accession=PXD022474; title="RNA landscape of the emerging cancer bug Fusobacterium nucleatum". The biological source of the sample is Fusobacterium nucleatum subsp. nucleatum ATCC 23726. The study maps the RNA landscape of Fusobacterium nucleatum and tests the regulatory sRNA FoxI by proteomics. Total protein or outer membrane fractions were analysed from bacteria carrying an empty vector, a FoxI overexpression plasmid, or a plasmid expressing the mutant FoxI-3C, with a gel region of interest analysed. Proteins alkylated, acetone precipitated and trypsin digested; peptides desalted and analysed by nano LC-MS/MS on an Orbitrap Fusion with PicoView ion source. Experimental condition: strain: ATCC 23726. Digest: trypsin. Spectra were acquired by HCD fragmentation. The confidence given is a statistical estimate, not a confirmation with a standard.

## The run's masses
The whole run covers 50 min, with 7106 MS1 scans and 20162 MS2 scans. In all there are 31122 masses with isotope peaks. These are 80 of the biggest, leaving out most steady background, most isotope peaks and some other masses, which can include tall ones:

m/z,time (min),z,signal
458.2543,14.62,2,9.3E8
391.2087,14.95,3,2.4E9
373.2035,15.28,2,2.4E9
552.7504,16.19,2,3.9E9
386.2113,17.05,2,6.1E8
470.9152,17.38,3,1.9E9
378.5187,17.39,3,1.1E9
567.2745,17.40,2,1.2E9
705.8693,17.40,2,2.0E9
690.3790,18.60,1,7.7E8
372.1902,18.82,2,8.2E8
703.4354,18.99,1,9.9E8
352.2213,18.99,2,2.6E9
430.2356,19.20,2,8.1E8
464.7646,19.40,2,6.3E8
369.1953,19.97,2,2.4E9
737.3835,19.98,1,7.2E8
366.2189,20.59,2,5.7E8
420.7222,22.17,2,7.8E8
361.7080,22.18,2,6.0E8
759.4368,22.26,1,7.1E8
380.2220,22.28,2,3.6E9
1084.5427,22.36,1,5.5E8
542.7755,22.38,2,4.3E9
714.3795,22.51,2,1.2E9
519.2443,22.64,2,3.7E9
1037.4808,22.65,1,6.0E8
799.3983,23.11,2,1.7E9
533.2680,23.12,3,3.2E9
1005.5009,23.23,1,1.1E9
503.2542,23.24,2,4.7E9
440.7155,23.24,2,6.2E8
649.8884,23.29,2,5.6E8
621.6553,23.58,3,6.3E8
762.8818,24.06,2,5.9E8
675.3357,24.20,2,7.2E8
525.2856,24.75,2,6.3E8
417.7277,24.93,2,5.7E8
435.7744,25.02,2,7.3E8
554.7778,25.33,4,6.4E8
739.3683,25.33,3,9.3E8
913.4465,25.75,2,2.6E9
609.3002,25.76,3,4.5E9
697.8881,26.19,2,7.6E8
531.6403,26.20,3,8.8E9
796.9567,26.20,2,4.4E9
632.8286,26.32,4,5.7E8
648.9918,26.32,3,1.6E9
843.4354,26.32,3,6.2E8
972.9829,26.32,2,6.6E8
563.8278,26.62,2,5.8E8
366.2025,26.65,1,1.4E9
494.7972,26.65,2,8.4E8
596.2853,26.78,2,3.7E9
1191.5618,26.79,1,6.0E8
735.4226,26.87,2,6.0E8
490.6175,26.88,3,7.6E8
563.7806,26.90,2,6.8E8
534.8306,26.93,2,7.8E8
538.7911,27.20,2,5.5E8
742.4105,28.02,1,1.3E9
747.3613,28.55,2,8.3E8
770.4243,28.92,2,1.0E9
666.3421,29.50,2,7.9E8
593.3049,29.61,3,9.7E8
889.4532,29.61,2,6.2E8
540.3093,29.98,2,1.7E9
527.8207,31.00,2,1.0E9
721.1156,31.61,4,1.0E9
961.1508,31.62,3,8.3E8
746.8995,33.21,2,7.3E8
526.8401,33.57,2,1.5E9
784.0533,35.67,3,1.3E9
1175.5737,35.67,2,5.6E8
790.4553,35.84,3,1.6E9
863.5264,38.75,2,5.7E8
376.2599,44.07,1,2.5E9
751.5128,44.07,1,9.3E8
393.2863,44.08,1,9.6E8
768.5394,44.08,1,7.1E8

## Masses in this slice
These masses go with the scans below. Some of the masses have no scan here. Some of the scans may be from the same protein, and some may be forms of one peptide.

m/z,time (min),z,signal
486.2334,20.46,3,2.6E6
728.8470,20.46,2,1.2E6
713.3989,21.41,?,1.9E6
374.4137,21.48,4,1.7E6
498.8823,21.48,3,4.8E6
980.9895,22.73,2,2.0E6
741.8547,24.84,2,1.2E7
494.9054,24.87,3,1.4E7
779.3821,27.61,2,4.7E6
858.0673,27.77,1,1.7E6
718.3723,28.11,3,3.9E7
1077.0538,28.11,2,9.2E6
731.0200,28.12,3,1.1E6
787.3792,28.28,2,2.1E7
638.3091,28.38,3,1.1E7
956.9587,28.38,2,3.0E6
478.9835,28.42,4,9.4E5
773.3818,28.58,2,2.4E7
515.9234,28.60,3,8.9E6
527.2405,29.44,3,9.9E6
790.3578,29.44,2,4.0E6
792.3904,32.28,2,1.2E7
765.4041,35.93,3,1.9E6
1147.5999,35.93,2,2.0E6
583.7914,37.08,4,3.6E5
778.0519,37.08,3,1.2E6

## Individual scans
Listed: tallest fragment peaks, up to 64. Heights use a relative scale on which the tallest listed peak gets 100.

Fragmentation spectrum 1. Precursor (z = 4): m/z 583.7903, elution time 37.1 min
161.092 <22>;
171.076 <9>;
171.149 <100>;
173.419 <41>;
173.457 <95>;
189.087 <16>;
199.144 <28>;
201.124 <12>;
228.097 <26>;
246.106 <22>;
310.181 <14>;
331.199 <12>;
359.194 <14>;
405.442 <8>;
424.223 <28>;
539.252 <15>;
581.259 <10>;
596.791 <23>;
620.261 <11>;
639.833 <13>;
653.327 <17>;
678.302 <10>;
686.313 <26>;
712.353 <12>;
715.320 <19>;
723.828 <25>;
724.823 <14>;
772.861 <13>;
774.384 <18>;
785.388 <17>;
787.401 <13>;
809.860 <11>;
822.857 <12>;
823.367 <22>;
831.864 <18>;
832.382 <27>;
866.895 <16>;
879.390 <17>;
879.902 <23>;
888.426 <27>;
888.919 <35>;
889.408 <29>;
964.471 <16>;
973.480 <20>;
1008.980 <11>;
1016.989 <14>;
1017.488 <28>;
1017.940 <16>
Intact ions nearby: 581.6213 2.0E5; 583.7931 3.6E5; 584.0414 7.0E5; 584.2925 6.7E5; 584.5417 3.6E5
Candidate peptides: {"VVTSGIITDNPGLLEVFDNYK, carrying a calcium ion in place of two protons (+37.947 Da) at an undetermined site": "fairly confident"}
From: 2-hydroxyglutaryl-CoA dehydratase D-component (hgdB, D5RC19)
Ions assigned: 171.149 = a2, 199.144 = b2, 310.181 = y2, 359.194 = int. TSGI, 424.223 = y3, 539.252 = y4, 686.313 = y5, 785.388 = y6, 822.857 = y14-18^2, 823.367 = y14-17^2, 831.864 = y14^2, 879.390 = y15-18^2, 879.902 = y15-17^2, 888.426 = y15^2, 964.471 = y17-18^2, 973.480 = y17^2, 1016.989 = y18^2, 1017.488 = y18^2 iso1

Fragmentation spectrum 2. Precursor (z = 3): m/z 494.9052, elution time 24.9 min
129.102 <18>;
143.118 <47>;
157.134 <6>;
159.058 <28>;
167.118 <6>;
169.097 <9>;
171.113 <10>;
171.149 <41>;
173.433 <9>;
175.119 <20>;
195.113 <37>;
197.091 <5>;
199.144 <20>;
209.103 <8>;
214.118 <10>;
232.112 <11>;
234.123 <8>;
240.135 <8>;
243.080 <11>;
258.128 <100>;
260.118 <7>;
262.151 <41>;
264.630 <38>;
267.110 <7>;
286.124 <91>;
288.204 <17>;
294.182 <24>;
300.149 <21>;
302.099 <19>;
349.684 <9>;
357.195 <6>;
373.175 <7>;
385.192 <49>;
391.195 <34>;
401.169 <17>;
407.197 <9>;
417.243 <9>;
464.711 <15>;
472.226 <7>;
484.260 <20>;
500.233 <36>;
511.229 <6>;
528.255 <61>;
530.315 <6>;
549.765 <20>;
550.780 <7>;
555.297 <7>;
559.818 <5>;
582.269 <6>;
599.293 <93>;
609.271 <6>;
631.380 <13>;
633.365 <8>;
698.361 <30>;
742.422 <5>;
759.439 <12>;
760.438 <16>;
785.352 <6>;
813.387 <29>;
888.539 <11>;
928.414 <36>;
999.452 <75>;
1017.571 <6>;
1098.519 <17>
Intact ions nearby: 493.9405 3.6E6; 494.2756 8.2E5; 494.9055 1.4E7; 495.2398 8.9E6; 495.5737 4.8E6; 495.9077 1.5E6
Candidate peptides: {"[Delta:H(2)C(2)]-VC[Carbamidomethyl]VVADDVAHESR": "fairly confident"}
From: 2-hydroxyglutaryl-CoA dehydratase D-component (hgdB, D5RC19)
Ions assigned: 143.118 = int. VA-28, 171.113 = int. VA, 171.149 = int. VV-28, 175.119 = y1, 199.144 = int. VV, 209.103 = int. AH, 258.128 = a2, 262.151 = y2, 264.630 = y4^2, 267.110 = int. HE, 286.124 = b2, 300.149 = y5^2, 302.099 = int. ADD, 349.684 = y6^2, 357.195 = a3, 385.192 = b3, 391.195 = y3, 401.169 = int. VADD, 407.197 = y7^2, 464.711 = y8^2, 484.260 = b4, 500.233 = y9^2, 511.229 = y4-17, 528.255 = y4, 549.765 = y10^2, 555.297 = b5, 582.269 = y5-17, 599.293 = y5, 698.361 = y6, 785.352 = b7, 813.387 = y7, 928.414 = y8, 999.452 = y9, 1098.519 = y10

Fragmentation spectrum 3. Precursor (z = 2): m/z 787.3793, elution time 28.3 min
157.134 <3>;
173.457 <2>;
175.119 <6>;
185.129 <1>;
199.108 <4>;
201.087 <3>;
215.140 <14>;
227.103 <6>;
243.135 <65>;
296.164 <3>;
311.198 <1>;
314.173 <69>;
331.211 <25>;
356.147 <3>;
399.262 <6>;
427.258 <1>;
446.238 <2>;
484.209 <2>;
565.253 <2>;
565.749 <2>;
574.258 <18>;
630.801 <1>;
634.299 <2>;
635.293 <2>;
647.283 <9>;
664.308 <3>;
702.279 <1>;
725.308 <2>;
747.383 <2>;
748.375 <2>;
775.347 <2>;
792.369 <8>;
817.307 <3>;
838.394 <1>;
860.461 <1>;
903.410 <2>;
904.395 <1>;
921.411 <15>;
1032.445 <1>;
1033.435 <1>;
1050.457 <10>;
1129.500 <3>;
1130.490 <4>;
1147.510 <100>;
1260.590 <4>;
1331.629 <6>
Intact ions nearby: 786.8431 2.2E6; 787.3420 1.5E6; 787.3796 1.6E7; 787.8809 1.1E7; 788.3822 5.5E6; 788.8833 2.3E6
Candidate peptides: {"LEALPEEQW[Dioxidation]DGVR": "fairly confident"}
From: 2-hydroxyglutaryl-CoA dehydratase D-component (hgdB, D5RC19)
Ions assigned: 157.134 = int. AL-28, 175.119 = y1, 185.129 = int. AL, 199.108 = int. PE-28, 201.087 = int. EA, 215.140 = a2, 227.103 = int. PE, 243.135 = b2, 296.164 = b3-18, 314.173 = b3, 331.211 = y3, 356.147 = int. PEE, 399.262 = a4, 427.258 = b4, 446.238 = y4, 484.209 = int. PEEQ, 565.253 = y9-18^2, 565.749 = y9-17^2, 574.258 = y9^2, 630.801 = y10^2, 647.283 = y5-17, 664.308 = y5, 702.279 = int. PEEQW[Dioxidation], 775.347 = y6-17, 792.369 = y6, 817.307 = int. PEEQW[Dioxidation]D, 921.411 = y7, 1032.445 = y8-18, 1033.435 = y8-17, 1050.457 = y8, 1129.500 = y9-18, 1130.490 = y9-17, 1147.510 = y9, 1260.590 = y10, 1331.629 = y11

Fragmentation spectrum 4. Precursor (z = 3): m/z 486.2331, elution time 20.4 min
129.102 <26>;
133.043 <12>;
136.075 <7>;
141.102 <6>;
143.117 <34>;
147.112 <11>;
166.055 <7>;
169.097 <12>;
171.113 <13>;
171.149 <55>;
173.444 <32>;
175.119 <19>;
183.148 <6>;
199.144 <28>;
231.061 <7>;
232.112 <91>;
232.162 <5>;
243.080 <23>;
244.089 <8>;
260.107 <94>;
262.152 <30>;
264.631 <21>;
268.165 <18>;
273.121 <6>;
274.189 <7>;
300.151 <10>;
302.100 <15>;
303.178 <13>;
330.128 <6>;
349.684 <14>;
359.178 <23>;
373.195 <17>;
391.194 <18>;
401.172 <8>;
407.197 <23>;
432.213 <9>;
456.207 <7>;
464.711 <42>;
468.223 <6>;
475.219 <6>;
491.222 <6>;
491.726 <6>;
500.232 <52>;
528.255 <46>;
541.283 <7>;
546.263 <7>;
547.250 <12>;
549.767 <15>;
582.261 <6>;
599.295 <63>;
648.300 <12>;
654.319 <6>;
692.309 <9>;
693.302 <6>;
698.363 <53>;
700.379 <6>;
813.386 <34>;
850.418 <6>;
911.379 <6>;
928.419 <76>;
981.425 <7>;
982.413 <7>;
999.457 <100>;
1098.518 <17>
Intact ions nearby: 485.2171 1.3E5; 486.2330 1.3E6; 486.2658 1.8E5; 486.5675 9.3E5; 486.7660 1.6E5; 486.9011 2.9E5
Against scan 2, the neutral mass is about 26.02 Da lighter. Recurring here: that scan's y7, y7^2, y8, y8^2, y9, y9^2, y10 and y10^2. Shifted by that mass: scan 2's b2 to 260.107, b3 to 359.178.
Candidate peptides: {"VC[Carbamidomethyl]VVADDVAHESR": "confident"}
From: 2-hydroxyglutaryl-CoA dehydratase D-component (hgdB, D5RC19)
Ions assigned: 133.043 = imm. C(cam), 143.117 = int. VA-28, 171.113 = int. VA, 171.149 = int. VV-28, 175.119 = y1, 199.144 = int. VV, 231.061 = int. DD, 232.112 = a2, 260.107 = b2, 262.152 = y2, 264.631 = y4^2, 300.151 = y5^2, 302.100 = int. ADD, 330.128 = int. DDV, 349.684 = y6^2, 359.178 = b3, 391.194 = y3, 407.197 = y7^2, 464.711 = y8^2, 491.222 = y9-18^2, 491.726 = y9-18^2 iso1, 500.232 = y9^2, 528.255 = y4, 549.767 = y10^2, 582.261 = y5-17, 599.295 = y5, 698.363 = y6, 813.386 = y7, 911.379 = y8-17, 928.419 = y8, 981.425 = y9-18, 982.413 = y9-17, 999.457 = y9, 1098.518 = y10

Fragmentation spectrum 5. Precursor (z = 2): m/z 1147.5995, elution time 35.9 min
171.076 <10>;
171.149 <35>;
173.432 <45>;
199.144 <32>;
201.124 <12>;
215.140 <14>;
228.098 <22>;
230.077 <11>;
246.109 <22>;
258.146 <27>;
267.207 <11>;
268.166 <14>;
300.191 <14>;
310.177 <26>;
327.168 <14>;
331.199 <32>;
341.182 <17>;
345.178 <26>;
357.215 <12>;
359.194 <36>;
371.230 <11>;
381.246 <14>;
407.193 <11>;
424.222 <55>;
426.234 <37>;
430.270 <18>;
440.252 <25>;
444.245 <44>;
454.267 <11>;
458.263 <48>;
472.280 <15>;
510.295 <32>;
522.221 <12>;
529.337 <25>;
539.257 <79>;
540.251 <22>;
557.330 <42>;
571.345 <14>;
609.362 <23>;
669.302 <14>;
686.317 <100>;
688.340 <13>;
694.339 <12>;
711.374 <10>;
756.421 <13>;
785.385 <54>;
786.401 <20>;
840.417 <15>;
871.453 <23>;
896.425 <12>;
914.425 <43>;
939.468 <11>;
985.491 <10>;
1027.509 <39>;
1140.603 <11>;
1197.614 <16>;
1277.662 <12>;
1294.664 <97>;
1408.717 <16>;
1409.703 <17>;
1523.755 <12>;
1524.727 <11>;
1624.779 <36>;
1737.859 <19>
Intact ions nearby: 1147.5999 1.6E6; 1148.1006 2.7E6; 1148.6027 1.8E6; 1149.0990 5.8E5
Relative to scan 1, the neutral mass is about 37.95 Da lighter. The peaks in common include that scan's b2, y2, y3, y5 and y6.
Candidate peptides: {"VVTSGIITDNPGLLEVFDNYK": "confident"}
From: 2-hydroxyglutaryl-CoA dehydratase D-component (hgdB, D5RC19)
Ions assigned: 171.149 = a2, 199.144 = b2, 201.124 = int. VT, 215.140 = int. IT, 228.098 = int. TSG-18, 230.077 = int. DN, 246.109 = int. TSG, 258.146 = int. SGI, 268.166 = int. PGL, 300.191 = b3, 310.177 = y2, 345.178 = int. VTSG, 359.194 = int. TSGI, 371.230 = int. SGII, 407.193 = y3-17, 424.222 = y3, 426.234 = b5-18, 444.245 = b5, 510.295 = int. PGLLE, 522.221 = y4-17, 529.337 = a6, 557.330 = b6, 609.362 = int. PGLLEV, 686.317 = y5, 785.385 = y6, 896.425 = y7-18, 914.425 = y7, 1027.509 = y8, 1140.603 = y9, 1197.614 = y10, 1294.664 = y11, 1408.717 = y12, 1523.755 = y13, 1624.779 = y14, 1737.859 = y15

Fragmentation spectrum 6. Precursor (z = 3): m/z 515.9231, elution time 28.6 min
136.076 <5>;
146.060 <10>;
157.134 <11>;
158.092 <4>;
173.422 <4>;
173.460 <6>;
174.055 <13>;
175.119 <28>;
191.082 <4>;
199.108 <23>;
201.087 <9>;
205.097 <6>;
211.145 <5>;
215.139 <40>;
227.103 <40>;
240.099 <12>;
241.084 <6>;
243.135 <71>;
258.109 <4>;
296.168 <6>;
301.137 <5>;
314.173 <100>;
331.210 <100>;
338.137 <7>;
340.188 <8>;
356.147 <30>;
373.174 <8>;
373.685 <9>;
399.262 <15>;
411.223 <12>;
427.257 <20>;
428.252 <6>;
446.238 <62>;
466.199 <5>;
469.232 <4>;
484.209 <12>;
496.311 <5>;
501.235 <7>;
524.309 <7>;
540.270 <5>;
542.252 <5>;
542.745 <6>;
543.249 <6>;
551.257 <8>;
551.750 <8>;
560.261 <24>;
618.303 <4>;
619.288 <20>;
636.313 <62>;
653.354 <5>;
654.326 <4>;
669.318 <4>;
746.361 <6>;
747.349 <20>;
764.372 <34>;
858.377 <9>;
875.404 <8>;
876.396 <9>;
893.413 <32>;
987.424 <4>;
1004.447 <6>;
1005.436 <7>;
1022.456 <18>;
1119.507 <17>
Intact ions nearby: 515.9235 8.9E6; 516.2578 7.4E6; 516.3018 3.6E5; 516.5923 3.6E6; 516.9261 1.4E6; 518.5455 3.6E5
Compared with scan 3, this peptide measures about 28.00 Da lighter. The peaks in common include that scan's b2, b3, b4, y1, y3 and y4. Moved by the same mass: that scan's y5 to 636.313, y6 to 764.372, y7 to 893.413, y8 to 1022.456, y9 to 1119.507.
Candidate peptides: {"LEALPEEQW[Trp->Kynurenin]DGVR": "fairly confident"}
From: 2-hydroxyglutaryl-CoA dehydratase D-component (hgdB, D5RC19)
Ions assigned: 158.092 = y1-17, 175.119 = y1, 199.108 = int. PE-28, 201.087 = int. EA, 211.145 = int. LP, 215.139 = a2, 227.103 = int. PE, 240.099 = int. EQ-18, 243.135 = b2, 258.109 = int. EQ, 314.173 = b3, 331.210 = y3, 338.137 = int. PEE-18, 340.188 = int. LPE, 356.147 = int. PEE, 373.685 = y6-18^2, 399.262 = a4, 411.223 = int. EALP, 427.257 = b4, 446.238 = y4, 469.232 = int. LPEE, 484.209 = int. PEEQ, 524.309 = b5, 551.257 = y9-18^2, 551.750 = y9-17^2, 560.261 = y9^2, 618.303 = y5-18, 619.288 = y5-17, 636.313 = y5, 653.354 = b6, 746.361 = y6-18, 747.349 = y6-17, 764.372 = y6, 875.404 = y7-18, 876.396 = y7-17, 893.413 = y7, 1004.447 = y8-18, 1005.436 = y8-17, 1022.456 = y8, 1119.507 = y9

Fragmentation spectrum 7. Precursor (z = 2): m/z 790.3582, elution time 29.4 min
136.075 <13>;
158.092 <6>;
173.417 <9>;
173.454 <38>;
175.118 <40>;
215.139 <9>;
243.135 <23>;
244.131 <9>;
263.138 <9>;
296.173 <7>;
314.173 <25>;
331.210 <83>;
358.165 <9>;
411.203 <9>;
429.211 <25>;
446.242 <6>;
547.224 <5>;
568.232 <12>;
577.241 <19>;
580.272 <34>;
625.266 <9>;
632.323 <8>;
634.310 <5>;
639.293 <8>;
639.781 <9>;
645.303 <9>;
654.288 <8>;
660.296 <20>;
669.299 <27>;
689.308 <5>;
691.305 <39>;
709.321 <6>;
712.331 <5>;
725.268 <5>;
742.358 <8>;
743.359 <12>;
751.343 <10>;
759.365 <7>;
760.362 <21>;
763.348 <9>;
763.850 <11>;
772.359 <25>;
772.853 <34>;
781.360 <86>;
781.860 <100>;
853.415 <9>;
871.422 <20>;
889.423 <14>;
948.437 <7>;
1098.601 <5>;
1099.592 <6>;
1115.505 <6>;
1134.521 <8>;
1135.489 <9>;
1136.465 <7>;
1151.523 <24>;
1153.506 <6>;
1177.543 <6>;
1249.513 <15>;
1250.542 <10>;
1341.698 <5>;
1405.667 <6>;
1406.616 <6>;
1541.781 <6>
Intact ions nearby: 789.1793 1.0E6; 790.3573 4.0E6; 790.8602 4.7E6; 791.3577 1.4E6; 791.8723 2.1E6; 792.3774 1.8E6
Candidate peptides: unknown

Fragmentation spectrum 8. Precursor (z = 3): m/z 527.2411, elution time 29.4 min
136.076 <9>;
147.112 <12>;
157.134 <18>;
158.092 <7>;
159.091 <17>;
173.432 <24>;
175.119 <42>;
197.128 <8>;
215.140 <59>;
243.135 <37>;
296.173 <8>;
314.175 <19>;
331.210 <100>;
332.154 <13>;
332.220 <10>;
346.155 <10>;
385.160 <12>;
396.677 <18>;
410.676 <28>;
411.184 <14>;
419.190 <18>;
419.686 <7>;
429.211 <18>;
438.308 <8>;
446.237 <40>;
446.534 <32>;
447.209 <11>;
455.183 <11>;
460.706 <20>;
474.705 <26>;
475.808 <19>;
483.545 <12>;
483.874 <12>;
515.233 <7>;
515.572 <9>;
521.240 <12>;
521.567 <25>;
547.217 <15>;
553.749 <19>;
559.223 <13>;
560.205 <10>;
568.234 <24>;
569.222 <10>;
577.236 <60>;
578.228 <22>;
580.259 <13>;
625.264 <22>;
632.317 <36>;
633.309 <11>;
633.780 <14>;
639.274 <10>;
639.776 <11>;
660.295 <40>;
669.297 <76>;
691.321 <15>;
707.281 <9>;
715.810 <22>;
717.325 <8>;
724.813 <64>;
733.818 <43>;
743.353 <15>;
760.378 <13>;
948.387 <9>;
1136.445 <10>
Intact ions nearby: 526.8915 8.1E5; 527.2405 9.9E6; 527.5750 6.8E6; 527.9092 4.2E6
Compared with scan 3, this peptide measures about 5.96 Da heavier. The peaks in common include that scan's b2, b3, y1, y3 and y4. Moved by the same mass, divided by the ion's charge: that scan's y9^2 to 577.236, y10^2 to 633.780.
Candidate peptides: {"LEALPEEQWDGVR and a calcium ion in place of two protons (+37.947 Da), position not fixed by the fragments": "fairly confident"}
From: 2-hydroxyglutaryl-CoA dehydratase D-component (hgdB, D5RC19)
Ions assigned: 158.092 = y1-17, 159.091 = imm. W, 175.119 = y1, 215.140 = a2, 243.135 = b2, 314.175 = b3, 331.210 = y3, 429.211 = y4-17, 446.237 = y4, 446.534 = y11^3, 455.183 = y7-18^2, 521.240 = prec-18^3, 521.567 = prec-17^3, 568.234 = y9-18^2, 577.236 = y9^2, 625.264 = y10-17^2, 632.317 = y5, 633.780 = y10^2, 660.295 = y11-18^2, 669.297 = y11^2, 724.813 = y12-18^2, 733.818 = y12^2, 743.353 = y6-17, 760.378 = y6, 1136.445 = y9-17

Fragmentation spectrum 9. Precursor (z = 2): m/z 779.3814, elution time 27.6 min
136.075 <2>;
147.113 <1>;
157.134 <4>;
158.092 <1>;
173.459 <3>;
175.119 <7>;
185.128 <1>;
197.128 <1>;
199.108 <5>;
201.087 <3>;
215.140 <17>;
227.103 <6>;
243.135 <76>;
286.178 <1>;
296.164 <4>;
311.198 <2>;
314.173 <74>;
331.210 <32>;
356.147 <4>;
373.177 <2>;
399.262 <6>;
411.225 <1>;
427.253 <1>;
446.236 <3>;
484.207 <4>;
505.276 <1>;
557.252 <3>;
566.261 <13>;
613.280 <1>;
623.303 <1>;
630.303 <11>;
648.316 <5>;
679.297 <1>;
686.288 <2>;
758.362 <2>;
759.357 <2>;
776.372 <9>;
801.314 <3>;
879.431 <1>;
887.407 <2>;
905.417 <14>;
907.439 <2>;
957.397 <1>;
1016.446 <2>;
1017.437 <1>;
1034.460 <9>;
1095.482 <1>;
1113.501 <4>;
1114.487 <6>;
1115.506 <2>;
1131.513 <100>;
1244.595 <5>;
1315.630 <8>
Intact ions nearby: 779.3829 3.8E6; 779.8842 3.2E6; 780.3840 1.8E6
Compared with scan 6, the neutral mass is about 12.00 Da heavier. The peaks in common include scan 6's b2, b3, b4, y1, y3 and y4. Shifted by that mass: scan 6's y5 to 648.316, y6 to 776.372, y7 to 905.417, y8 to 1034.460, y9 to 1131.513.
Candidate peptides: {"LEALPEEQW[Oxidation]DGVR": "fairly confident"}
From: 2-hydroxyglutaryl-CoA dehydratase D-component (hgdB, D5RC19)
Ions assigned: 157.134 = int. AL-28, 158.092 = y1-17, 175.119 = y1, 185.128 = int. AL, 199.108 = int. PE-28, 201.087 = int. EA, 215.140 = a2, 227.103 = int. PE, 243.135 = b2, 286.178 = a3, 296.164 = b3-18, 314.173 = b3, 331.210 = y3, 356.147 = int. PEE, 399.262 = a4, 411.225 = int. EALP, 427.253 = b4, 446.236 = y4, 484.207 = int. PEEQ, 557.252 = y9-18^2, 566.261 = y9^2, 630.303 = y5-18, 648.316 = y5, 758.362 = y6-18, 776.372 = y6, 801.314 = int. PEEQW[Oxidation]D, 887.407 = y7-18, 905.417 = y7, 1016.446 = y8-18, 1017.437 = y8-17, 1034.460 = y8, 1113.501 = y9-18, 1114.487 = y9-17, 1131.513 = y9, 1244.595 = y10, 1315.630 = y11

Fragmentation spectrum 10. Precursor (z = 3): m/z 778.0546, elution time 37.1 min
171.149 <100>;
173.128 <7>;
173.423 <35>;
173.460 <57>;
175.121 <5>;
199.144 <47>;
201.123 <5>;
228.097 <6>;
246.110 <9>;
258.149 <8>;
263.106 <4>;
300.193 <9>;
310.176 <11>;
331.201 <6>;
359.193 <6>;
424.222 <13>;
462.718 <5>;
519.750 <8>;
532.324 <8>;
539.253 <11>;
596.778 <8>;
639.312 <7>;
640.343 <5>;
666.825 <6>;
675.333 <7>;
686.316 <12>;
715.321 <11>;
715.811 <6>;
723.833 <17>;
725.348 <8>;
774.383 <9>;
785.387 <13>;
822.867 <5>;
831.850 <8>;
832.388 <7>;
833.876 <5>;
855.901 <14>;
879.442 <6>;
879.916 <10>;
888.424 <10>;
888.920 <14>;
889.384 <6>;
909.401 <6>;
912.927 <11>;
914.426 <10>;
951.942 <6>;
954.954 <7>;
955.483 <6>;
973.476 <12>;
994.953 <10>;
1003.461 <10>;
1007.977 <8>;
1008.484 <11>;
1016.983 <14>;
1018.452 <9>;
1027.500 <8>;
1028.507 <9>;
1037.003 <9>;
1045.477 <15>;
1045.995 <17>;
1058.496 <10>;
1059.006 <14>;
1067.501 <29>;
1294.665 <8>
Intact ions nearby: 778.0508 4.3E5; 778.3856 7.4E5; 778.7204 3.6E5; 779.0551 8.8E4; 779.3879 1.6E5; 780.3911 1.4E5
Relative to scan 5, the neutral mass is about 37.96 Da heavier. Recurring here: scan 5's b3, y2, y3, y5, y6, y7, y8 and y11.
Candidate peptides: {"VVTSGIITDNPGLLEVFDNYK and a potassium ion in place of a proton (+37.956 Da), position not fixed by the fragments": "fairly confident"}
From: 2-hydroxyglutaryl-CoA dehydratase D-component (hgdB, D5RC19)
Ions assigned: 171.149 = a2, 173.128 = int. VT-28, 199.144 = b2, 201.123 = int. VT, 228.097 = int. TSG-18, 246.110 = int. TSG, 300.193 = b3, 310.176 = y2, 359.193 = int. TSGI, 424.222 = y3, 539.253 = y4, 639.312 = y11-17^2, 686.316 = y5, 785.387 = y6, 822.867 = y14-18^2, 879.916 = y15-17^2, 888.424 = y15^2, 888.920 = y15^2 iso1, 914.426 = y7, 973.476 = y17^2, 1007.977 = y18-18^2, 1008.484 = y18-17^2, 1016.983 = y18^2, 1027.500 = y8, 1028.507 = y8 iso1, 1058.496 = y19-18^2, 1059.006 = y19-17^2, 1067.501 = y19^2, 1294.665 = y11

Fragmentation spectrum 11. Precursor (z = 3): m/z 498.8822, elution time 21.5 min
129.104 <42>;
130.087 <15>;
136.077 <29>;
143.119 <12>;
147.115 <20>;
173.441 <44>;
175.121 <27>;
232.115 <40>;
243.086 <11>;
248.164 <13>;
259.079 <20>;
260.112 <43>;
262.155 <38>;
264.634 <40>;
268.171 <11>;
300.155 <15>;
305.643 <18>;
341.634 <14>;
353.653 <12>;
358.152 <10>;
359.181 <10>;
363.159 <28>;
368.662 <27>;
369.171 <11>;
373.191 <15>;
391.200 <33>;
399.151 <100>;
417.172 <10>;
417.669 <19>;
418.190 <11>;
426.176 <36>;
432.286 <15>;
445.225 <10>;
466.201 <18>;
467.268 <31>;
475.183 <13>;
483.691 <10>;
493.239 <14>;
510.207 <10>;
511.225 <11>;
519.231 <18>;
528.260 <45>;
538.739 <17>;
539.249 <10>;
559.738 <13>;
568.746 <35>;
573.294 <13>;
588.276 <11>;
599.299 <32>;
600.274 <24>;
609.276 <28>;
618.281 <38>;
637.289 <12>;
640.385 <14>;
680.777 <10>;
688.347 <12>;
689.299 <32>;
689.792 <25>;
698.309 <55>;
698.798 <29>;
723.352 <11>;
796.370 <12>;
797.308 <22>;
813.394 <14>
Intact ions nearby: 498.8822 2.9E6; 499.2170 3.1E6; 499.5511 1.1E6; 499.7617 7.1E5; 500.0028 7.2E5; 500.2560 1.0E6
Against scan 4, this peptide measures about 37.95 Da heavier. Shared peaks include that scan's y1, y2, y3, y4, y4^2, y5, y5^2 and y7. Moved by the same mass, divided by the ion's charge: that scan's y8^2 to 483.691, y10^2 to 568.746.
Candidate peptides: {"VC[Carbamidomethyl]VVADDVAHESR with a calcium ion in place of two protons (+37.947 Da); the site is not settled": "fairly confident"}
From: 2-hydroxyglutaryl-CoA dehydratase D-component (hgdB, D5RC19)
Ions assigned: 175.121 = y1, 232.115 = a2, 260.112 = b2, 262.155 = y2, 264.634 = y4^2, 300.155 = y5^2, 359.181 = b3, 373.191 = y3-18, 391.200 = y3, 475.183 = y8-17^2, 483.691 = y8^2, 510.207 = y9-18^2, 528.260 = y4, 559.738 = y10-18^2, 568.746 = y10^2, 599.299 = y5, 609.276 = y11-18^2, 618.281 = y11^2, 796.370 = y7-17, 813.394 = y7

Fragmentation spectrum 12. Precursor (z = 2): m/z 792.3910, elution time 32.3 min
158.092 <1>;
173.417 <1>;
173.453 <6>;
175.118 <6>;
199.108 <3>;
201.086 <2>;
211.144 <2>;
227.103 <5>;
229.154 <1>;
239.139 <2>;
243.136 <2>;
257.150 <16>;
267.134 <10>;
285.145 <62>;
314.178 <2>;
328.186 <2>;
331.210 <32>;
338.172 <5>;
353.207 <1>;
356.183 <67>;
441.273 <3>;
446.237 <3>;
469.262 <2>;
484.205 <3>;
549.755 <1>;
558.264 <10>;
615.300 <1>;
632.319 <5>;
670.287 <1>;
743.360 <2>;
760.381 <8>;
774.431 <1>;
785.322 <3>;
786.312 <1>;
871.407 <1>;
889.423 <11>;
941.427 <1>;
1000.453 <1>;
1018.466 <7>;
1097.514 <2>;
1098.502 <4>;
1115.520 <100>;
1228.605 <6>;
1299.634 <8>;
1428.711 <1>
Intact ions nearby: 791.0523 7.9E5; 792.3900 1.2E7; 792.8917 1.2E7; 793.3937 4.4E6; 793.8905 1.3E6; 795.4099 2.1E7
Compared with scan 8, this peptide measures about 4.07 Da heavier. Recurring here: scan 8's y1, y3, y4, y5 and y6.
Candidate peptides: {"[Acetyl]-LEALPEEQWDGVR": "leaning"}
From: 2-hydroxyglutaryl-CoA dehydratase D-component (hgdB, D5RC19), if the peptide is right
Ions assigned: 158.092 = y1-17, 175.118 = y1, 199.108 = int. PE-28, 201.086 = int. EA, 211.144 = int. LP, 227.103 = int. PE, 257.150 = a2, 267.134 = b2-18, 285.145 = b2, 314.178 = y3-17, 328.186 = a3, 331.210 = y3, 338.172 = b3-18, 356.183 = b3, 441.273 = a4, 446.237 = y4, 469.262 = b4, 484.205 = int. PEEQ, 549.755 = y9-17^2, 558.264 = y9^2, 615.300 = y5-17, 632.319 = y5, 670.287 = int. PEEQW, 743.360 = y6-17, 760.381 = y6, 871.407 = y7-18, 889.423 = y7, 1000.453 = y8-18, 1018.466 = y8, 1097.514 = y9-18, 1098.502 = y9-17, 1115.520 = y9, 1228.605 = y10, 1299.634 = y11

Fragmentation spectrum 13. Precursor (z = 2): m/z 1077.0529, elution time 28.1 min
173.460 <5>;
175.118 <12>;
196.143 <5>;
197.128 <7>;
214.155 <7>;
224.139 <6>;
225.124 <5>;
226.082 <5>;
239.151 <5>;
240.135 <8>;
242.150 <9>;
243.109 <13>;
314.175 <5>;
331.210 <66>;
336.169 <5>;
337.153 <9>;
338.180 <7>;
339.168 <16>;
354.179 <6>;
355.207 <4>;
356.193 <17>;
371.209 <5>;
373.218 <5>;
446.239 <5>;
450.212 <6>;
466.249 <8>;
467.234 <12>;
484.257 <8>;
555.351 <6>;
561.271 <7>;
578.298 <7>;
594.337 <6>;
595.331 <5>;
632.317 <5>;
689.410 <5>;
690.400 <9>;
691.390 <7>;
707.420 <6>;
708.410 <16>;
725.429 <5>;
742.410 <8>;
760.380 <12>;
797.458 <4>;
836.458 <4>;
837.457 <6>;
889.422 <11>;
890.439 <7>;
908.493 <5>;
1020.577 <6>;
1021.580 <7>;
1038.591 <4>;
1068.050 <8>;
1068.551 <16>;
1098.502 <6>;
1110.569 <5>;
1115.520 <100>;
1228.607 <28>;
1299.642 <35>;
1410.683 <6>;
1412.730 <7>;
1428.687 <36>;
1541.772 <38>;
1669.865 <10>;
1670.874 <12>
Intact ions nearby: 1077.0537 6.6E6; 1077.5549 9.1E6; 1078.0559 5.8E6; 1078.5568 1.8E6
Compared with scan 8, the neutral mass is about 573.39 Da heavier. The peaks in common include scan 8's y1, y3, y4, y5 and y6.
Candidate peptides: {"QLNQKLEALPEEQWDGVR": "confident"}
From: 2-hydroxyglutaryl-CoA dehydratase D-component (hgdB, D5RC19)
Ions assigned: 175.118 = y1, 214.155 = a2, 224.139 = b2-18, 225.124 = b2-17, 242.150 = b2, 243.109 = int. NQ, 314.175 = int. LEA, 331.210 = y3, 338.180 = b3-18, 339.168 = b3-17, 356.193 = b3, 371.209 = int. NQK, 446.239 = y4, 466.249 = b4-18, 467.234 = b4-17, 484.257 = b4, 594.337 = b5-18, 595.331 = b5-17, 632.317 = y5, 707.420 = b6-18, 708.410 = b6-17, 725.429 = b6, 760.380 = y6, 836.458 = b7-18, 837.457 = b7-17, 889.422 = y7, 908.493 = b8-17, 1020.577 = b9-18, 1021.580 = b9-17, 1038.591 = b9, 1068.050 = prec-18^2, 1068.551 = prec-17^2, 1098.502 = y9-17, 1115.520 = y9, 1228.607 = y10, 1299.642 = y11, 1410.683 = y12-18, 1428.687 = y12, 1541.772 = y13, 1669.865 = y14, 1670.874 = y14 iso1

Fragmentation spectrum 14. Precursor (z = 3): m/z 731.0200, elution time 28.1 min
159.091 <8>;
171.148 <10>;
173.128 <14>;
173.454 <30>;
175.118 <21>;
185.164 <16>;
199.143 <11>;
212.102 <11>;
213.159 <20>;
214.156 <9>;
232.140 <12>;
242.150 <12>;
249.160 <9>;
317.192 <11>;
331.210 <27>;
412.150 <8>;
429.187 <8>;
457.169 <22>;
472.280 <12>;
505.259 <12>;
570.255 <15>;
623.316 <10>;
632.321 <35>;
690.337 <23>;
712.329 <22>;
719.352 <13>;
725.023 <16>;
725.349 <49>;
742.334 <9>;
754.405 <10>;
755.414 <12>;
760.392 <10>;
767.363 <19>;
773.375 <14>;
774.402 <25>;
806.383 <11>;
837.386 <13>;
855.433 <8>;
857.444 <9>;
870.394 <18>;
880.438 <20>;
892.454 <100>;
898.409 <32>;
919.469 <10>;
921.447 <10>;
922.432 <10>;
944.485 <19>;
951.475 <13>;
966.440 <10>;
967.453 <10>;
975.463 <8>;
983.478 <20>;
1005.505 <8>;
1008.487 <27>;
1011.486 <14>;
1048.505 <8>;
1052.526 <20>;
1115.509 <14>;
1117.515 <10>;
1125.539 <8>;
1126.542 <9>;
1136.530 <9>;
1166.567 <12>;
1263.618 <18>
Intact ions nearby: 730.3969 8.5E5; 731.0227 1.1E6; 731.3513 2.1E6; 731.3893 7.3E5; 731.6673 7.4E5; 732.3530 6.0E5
Candidate peptides: unidentified

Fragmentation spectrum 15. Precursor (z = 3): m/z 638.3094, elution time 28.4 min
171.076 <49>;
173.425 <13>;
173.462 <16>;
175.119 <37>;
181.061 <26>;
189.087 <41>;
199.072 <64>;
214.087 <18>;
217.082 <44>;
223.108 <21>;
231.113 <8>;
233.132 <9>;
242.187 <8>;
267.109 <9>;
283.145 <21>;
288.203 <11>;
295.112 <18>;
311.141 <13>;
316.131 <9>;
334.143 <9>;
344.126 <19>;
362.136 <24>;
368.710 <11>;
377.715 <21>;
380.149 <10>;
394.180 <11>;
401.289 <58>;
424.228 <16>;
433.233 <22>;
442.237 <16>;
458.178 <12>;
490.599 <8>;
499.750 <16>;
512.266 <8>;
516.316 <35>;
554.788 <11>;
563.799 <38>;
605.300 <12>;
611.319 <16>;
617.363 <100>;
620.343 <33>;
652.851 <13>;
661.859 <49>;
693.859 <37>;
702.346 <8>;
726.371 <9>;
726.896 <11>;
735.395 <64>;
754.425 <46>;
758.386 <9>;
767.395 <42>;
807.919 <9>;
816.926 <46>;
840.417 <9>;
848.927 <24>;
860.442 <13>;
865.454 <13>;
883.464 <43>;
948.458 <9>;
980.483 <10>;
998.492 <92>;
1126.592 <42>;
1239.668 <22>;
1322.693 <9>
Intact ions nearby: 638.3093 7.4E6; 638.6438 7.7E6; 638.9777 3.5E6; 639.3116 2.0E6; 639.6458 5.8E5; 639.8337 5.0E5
Candidate peptides: {"[Acetyl]-SSYFM[Oxidation]LKDEHTDLLR": "fairly confident"}
From: 2-hydroxyglutaryl-CoA dehydratase D-component (hgdB, D5RC19)
Ions assigned: 175.119 = y1, 189.087 = a2, 199.072 = b2-18, 217.082 = b2, 242.187 = int. LK, 267.109 = int. EH, 283.145 = int. YF-28, 288.203 = y2, 295.112 = int. FM[Oxidation], 311.141 = int. YF, 362.136 = b3-18, 368.710 = y6-18^2, 377.715 = y6^2, 380.149 = b3, 401.289 = y3, 433.233 = y7-18^2, 442.237 = y7^2, 458.178 = int. YFM[Oxidation], 499.750 = y8^2, 516.316 = y4, 554.788 = y9-18^2, 563.799 = y9^2, 617.363 = y5, 620.343 = y10^2, 661.859 = y11-64^2, 693.859 = y11^2, 735.395 = y12-64^2, 754.425 = y6, 758.386 = y12-18^2, 767.395 = y12^2, 816.926 = y13-64^2, 840.417 = y13-17^2, 848.927 = y13^2, 865.454 = y7-18, 883.464 = y7, 980.483 = y8-18, 998.492 = y8, 1126.592 = y9, 1239.668 = y10

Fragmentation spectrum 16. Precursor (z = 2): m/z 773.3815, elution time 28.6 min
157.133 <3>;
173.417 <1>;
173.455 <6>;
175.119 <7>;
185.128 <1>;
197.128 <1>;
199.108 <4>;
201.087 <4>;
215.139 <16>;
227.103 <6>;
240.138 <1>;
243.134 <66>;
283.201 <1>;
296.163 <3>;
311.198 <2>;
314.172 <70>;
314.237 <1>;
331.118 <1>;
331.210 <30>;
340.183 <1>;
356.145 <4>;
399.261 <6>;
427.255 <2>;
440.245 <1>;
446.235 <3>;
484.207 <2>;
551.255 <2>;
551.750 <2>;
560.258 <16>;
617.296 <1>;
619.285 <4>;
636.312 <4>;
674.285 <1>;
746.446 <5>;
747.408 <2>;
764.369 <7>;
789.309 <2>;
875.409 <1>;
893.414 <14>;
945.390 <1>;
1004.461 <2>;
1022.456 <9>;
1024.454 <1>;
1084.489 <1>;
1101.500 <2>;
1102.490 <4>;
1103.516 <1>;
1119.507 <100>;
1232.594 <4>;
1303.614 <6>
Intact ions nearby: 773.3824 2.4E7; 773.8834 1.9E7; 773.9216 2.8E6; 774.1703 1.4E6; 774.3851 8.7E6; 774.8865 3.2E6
The same neutral mass as scan 6, in a different charge state and at about the same time. Recurring here: scan 6's y3, y4, y5, y6, y7, y8, y9 and y9^2.
Candidate peptides: {"LEALPEEQW[Trp->Kynurenin]DGVR": "fairly confident"}
From: 2-hydroxyglutaryl-CoA dehydratase D-component (hgdB, D5RC19)
Ions assigned: 157.133 = int. AL-28, 175.119 = y1, 185.128 = int. AL, 199.108 = int. PE-28, 201.087 = int. EA, 215.139 = a2, 227.103 = int. PE, 243.134 = b2, 296.163 = b3-18, 314.172 = b3, 331.210 = y3, 356.145 = int. PEE, 399.261 = a4, 427.255 = b4, 446.235 = y4, 484.207 = int. PEEQ, 551.255 = y9-18^2, 551.750 = y9-17^2, 560.258 = y9^2, 619.285 = y5-17, 636.312 = y5, 764.369 = y6, 789.309 = int. PEEQW[Trp->Kynurenin]D, 875.409 = y7-18, 893.414 = y7, 1022.456 = y8, 1101.500 = y9-18, 1102.490 = y9-17, 1119.507 = y9, 1232.594 = y10

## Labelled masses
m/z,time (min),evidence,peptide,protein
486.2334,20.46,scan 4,VC[Carbamidomethyl]VVADDVAHESR,hgdB
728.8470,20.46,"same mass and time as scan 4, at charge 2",VC[Carbamidomethyl]VVADDVAHESR,hgdB
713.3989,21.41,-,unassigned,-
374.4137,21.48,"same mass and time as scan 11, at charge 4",VC[Carbamidomethyl]VVADDVAHESR with a calcium ion in place of two protons (+37.947 Da); the site is not settled,hgdB
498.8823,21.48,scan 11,"VC[Carbamidomethyl]VVADDVAHESR, carrying a calcium ion in place of two protons (+37.947 Da) at an undetermined site",hgdB
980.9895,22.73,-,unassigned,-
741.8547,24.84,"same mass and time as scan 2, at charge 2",[Delta:H(2)C(2)]-VC[Carbamidomethyl]VVADDVAHESR,hgdB
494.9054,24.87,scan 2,[Delta:H(2)C(2)]-VC[Carbamidomethyl]VVADDVAHESR,hgdB
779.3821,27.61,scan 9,LEALPEEQW[Oxidation]DGVR,hgdB
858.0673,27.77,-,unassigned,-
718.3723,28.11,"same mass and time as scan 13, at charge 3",QLNQKLEALPEEQWDGVR,hgdB
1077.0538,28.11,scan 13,QLNQKLEALPEEQWDGVR,hgdB
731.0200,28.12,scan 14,unassigned,-
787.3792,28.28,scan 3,LEALPEEQW[Dioxidation]DGVR,hgdB
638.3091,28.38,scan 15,[Acetyl]-SSYFM[Oxidation]LKDEHTDLLR,hgdB
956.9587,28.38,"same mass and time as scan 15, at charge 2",[Acetyl]-SSYFM[Oxidation]LKDEHTDLLR,hgdB
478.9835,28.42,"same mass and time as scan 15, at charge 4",[Acetyl]-SSYFM[Oxidation]LKDEHTDLLR,hgdB
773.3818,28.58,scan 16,LEALPEEQW[Trp->Kynurenin]DGVR,hgdB
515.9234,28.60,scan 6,LEALPEEQW[Trp->Kynurenin]DGVR,hgdB
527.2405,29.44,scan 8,LEALPEEQWDGVR with a calcium ion in place of two protons (+37.947 Da); the site is not settled,hgdB
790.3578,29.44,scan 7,unassigned,-
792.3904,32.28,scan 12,[Acetyl]-LEALPEEQWDGVR (uncertain),"hgdB, if the peptide is right"
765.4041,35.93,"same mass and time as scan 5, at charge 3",VVTSGIITDNPGLLEVFDNYK,hgdB
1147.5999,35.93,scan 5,VVTSGIITDNPGLLEVFDNYK,hgdB
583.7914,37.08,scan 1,"VVTSGIITDNPGLLEVFDNYK and a calcium ion in place of two protons (+37.947 Da), position not fixed by the fragments",hgdB
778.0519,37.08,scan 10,VVTSGIITDNPGLLEVFDNYK with a potassium ion in place of a proton (+37.956 Da) (unlocalised),hgdB

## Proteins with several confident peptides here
- Scans 1, 2, 3, 4, 5, 6, 8, 9, 10, 11, 13, 15 and 16: 5 peptides of 2-hydroxyglutaryl-CoA dehydratase D-component (hgdB, D5RC19). These scans cover residues 202-268 of its 382 residues. Scan 12 may belong here too.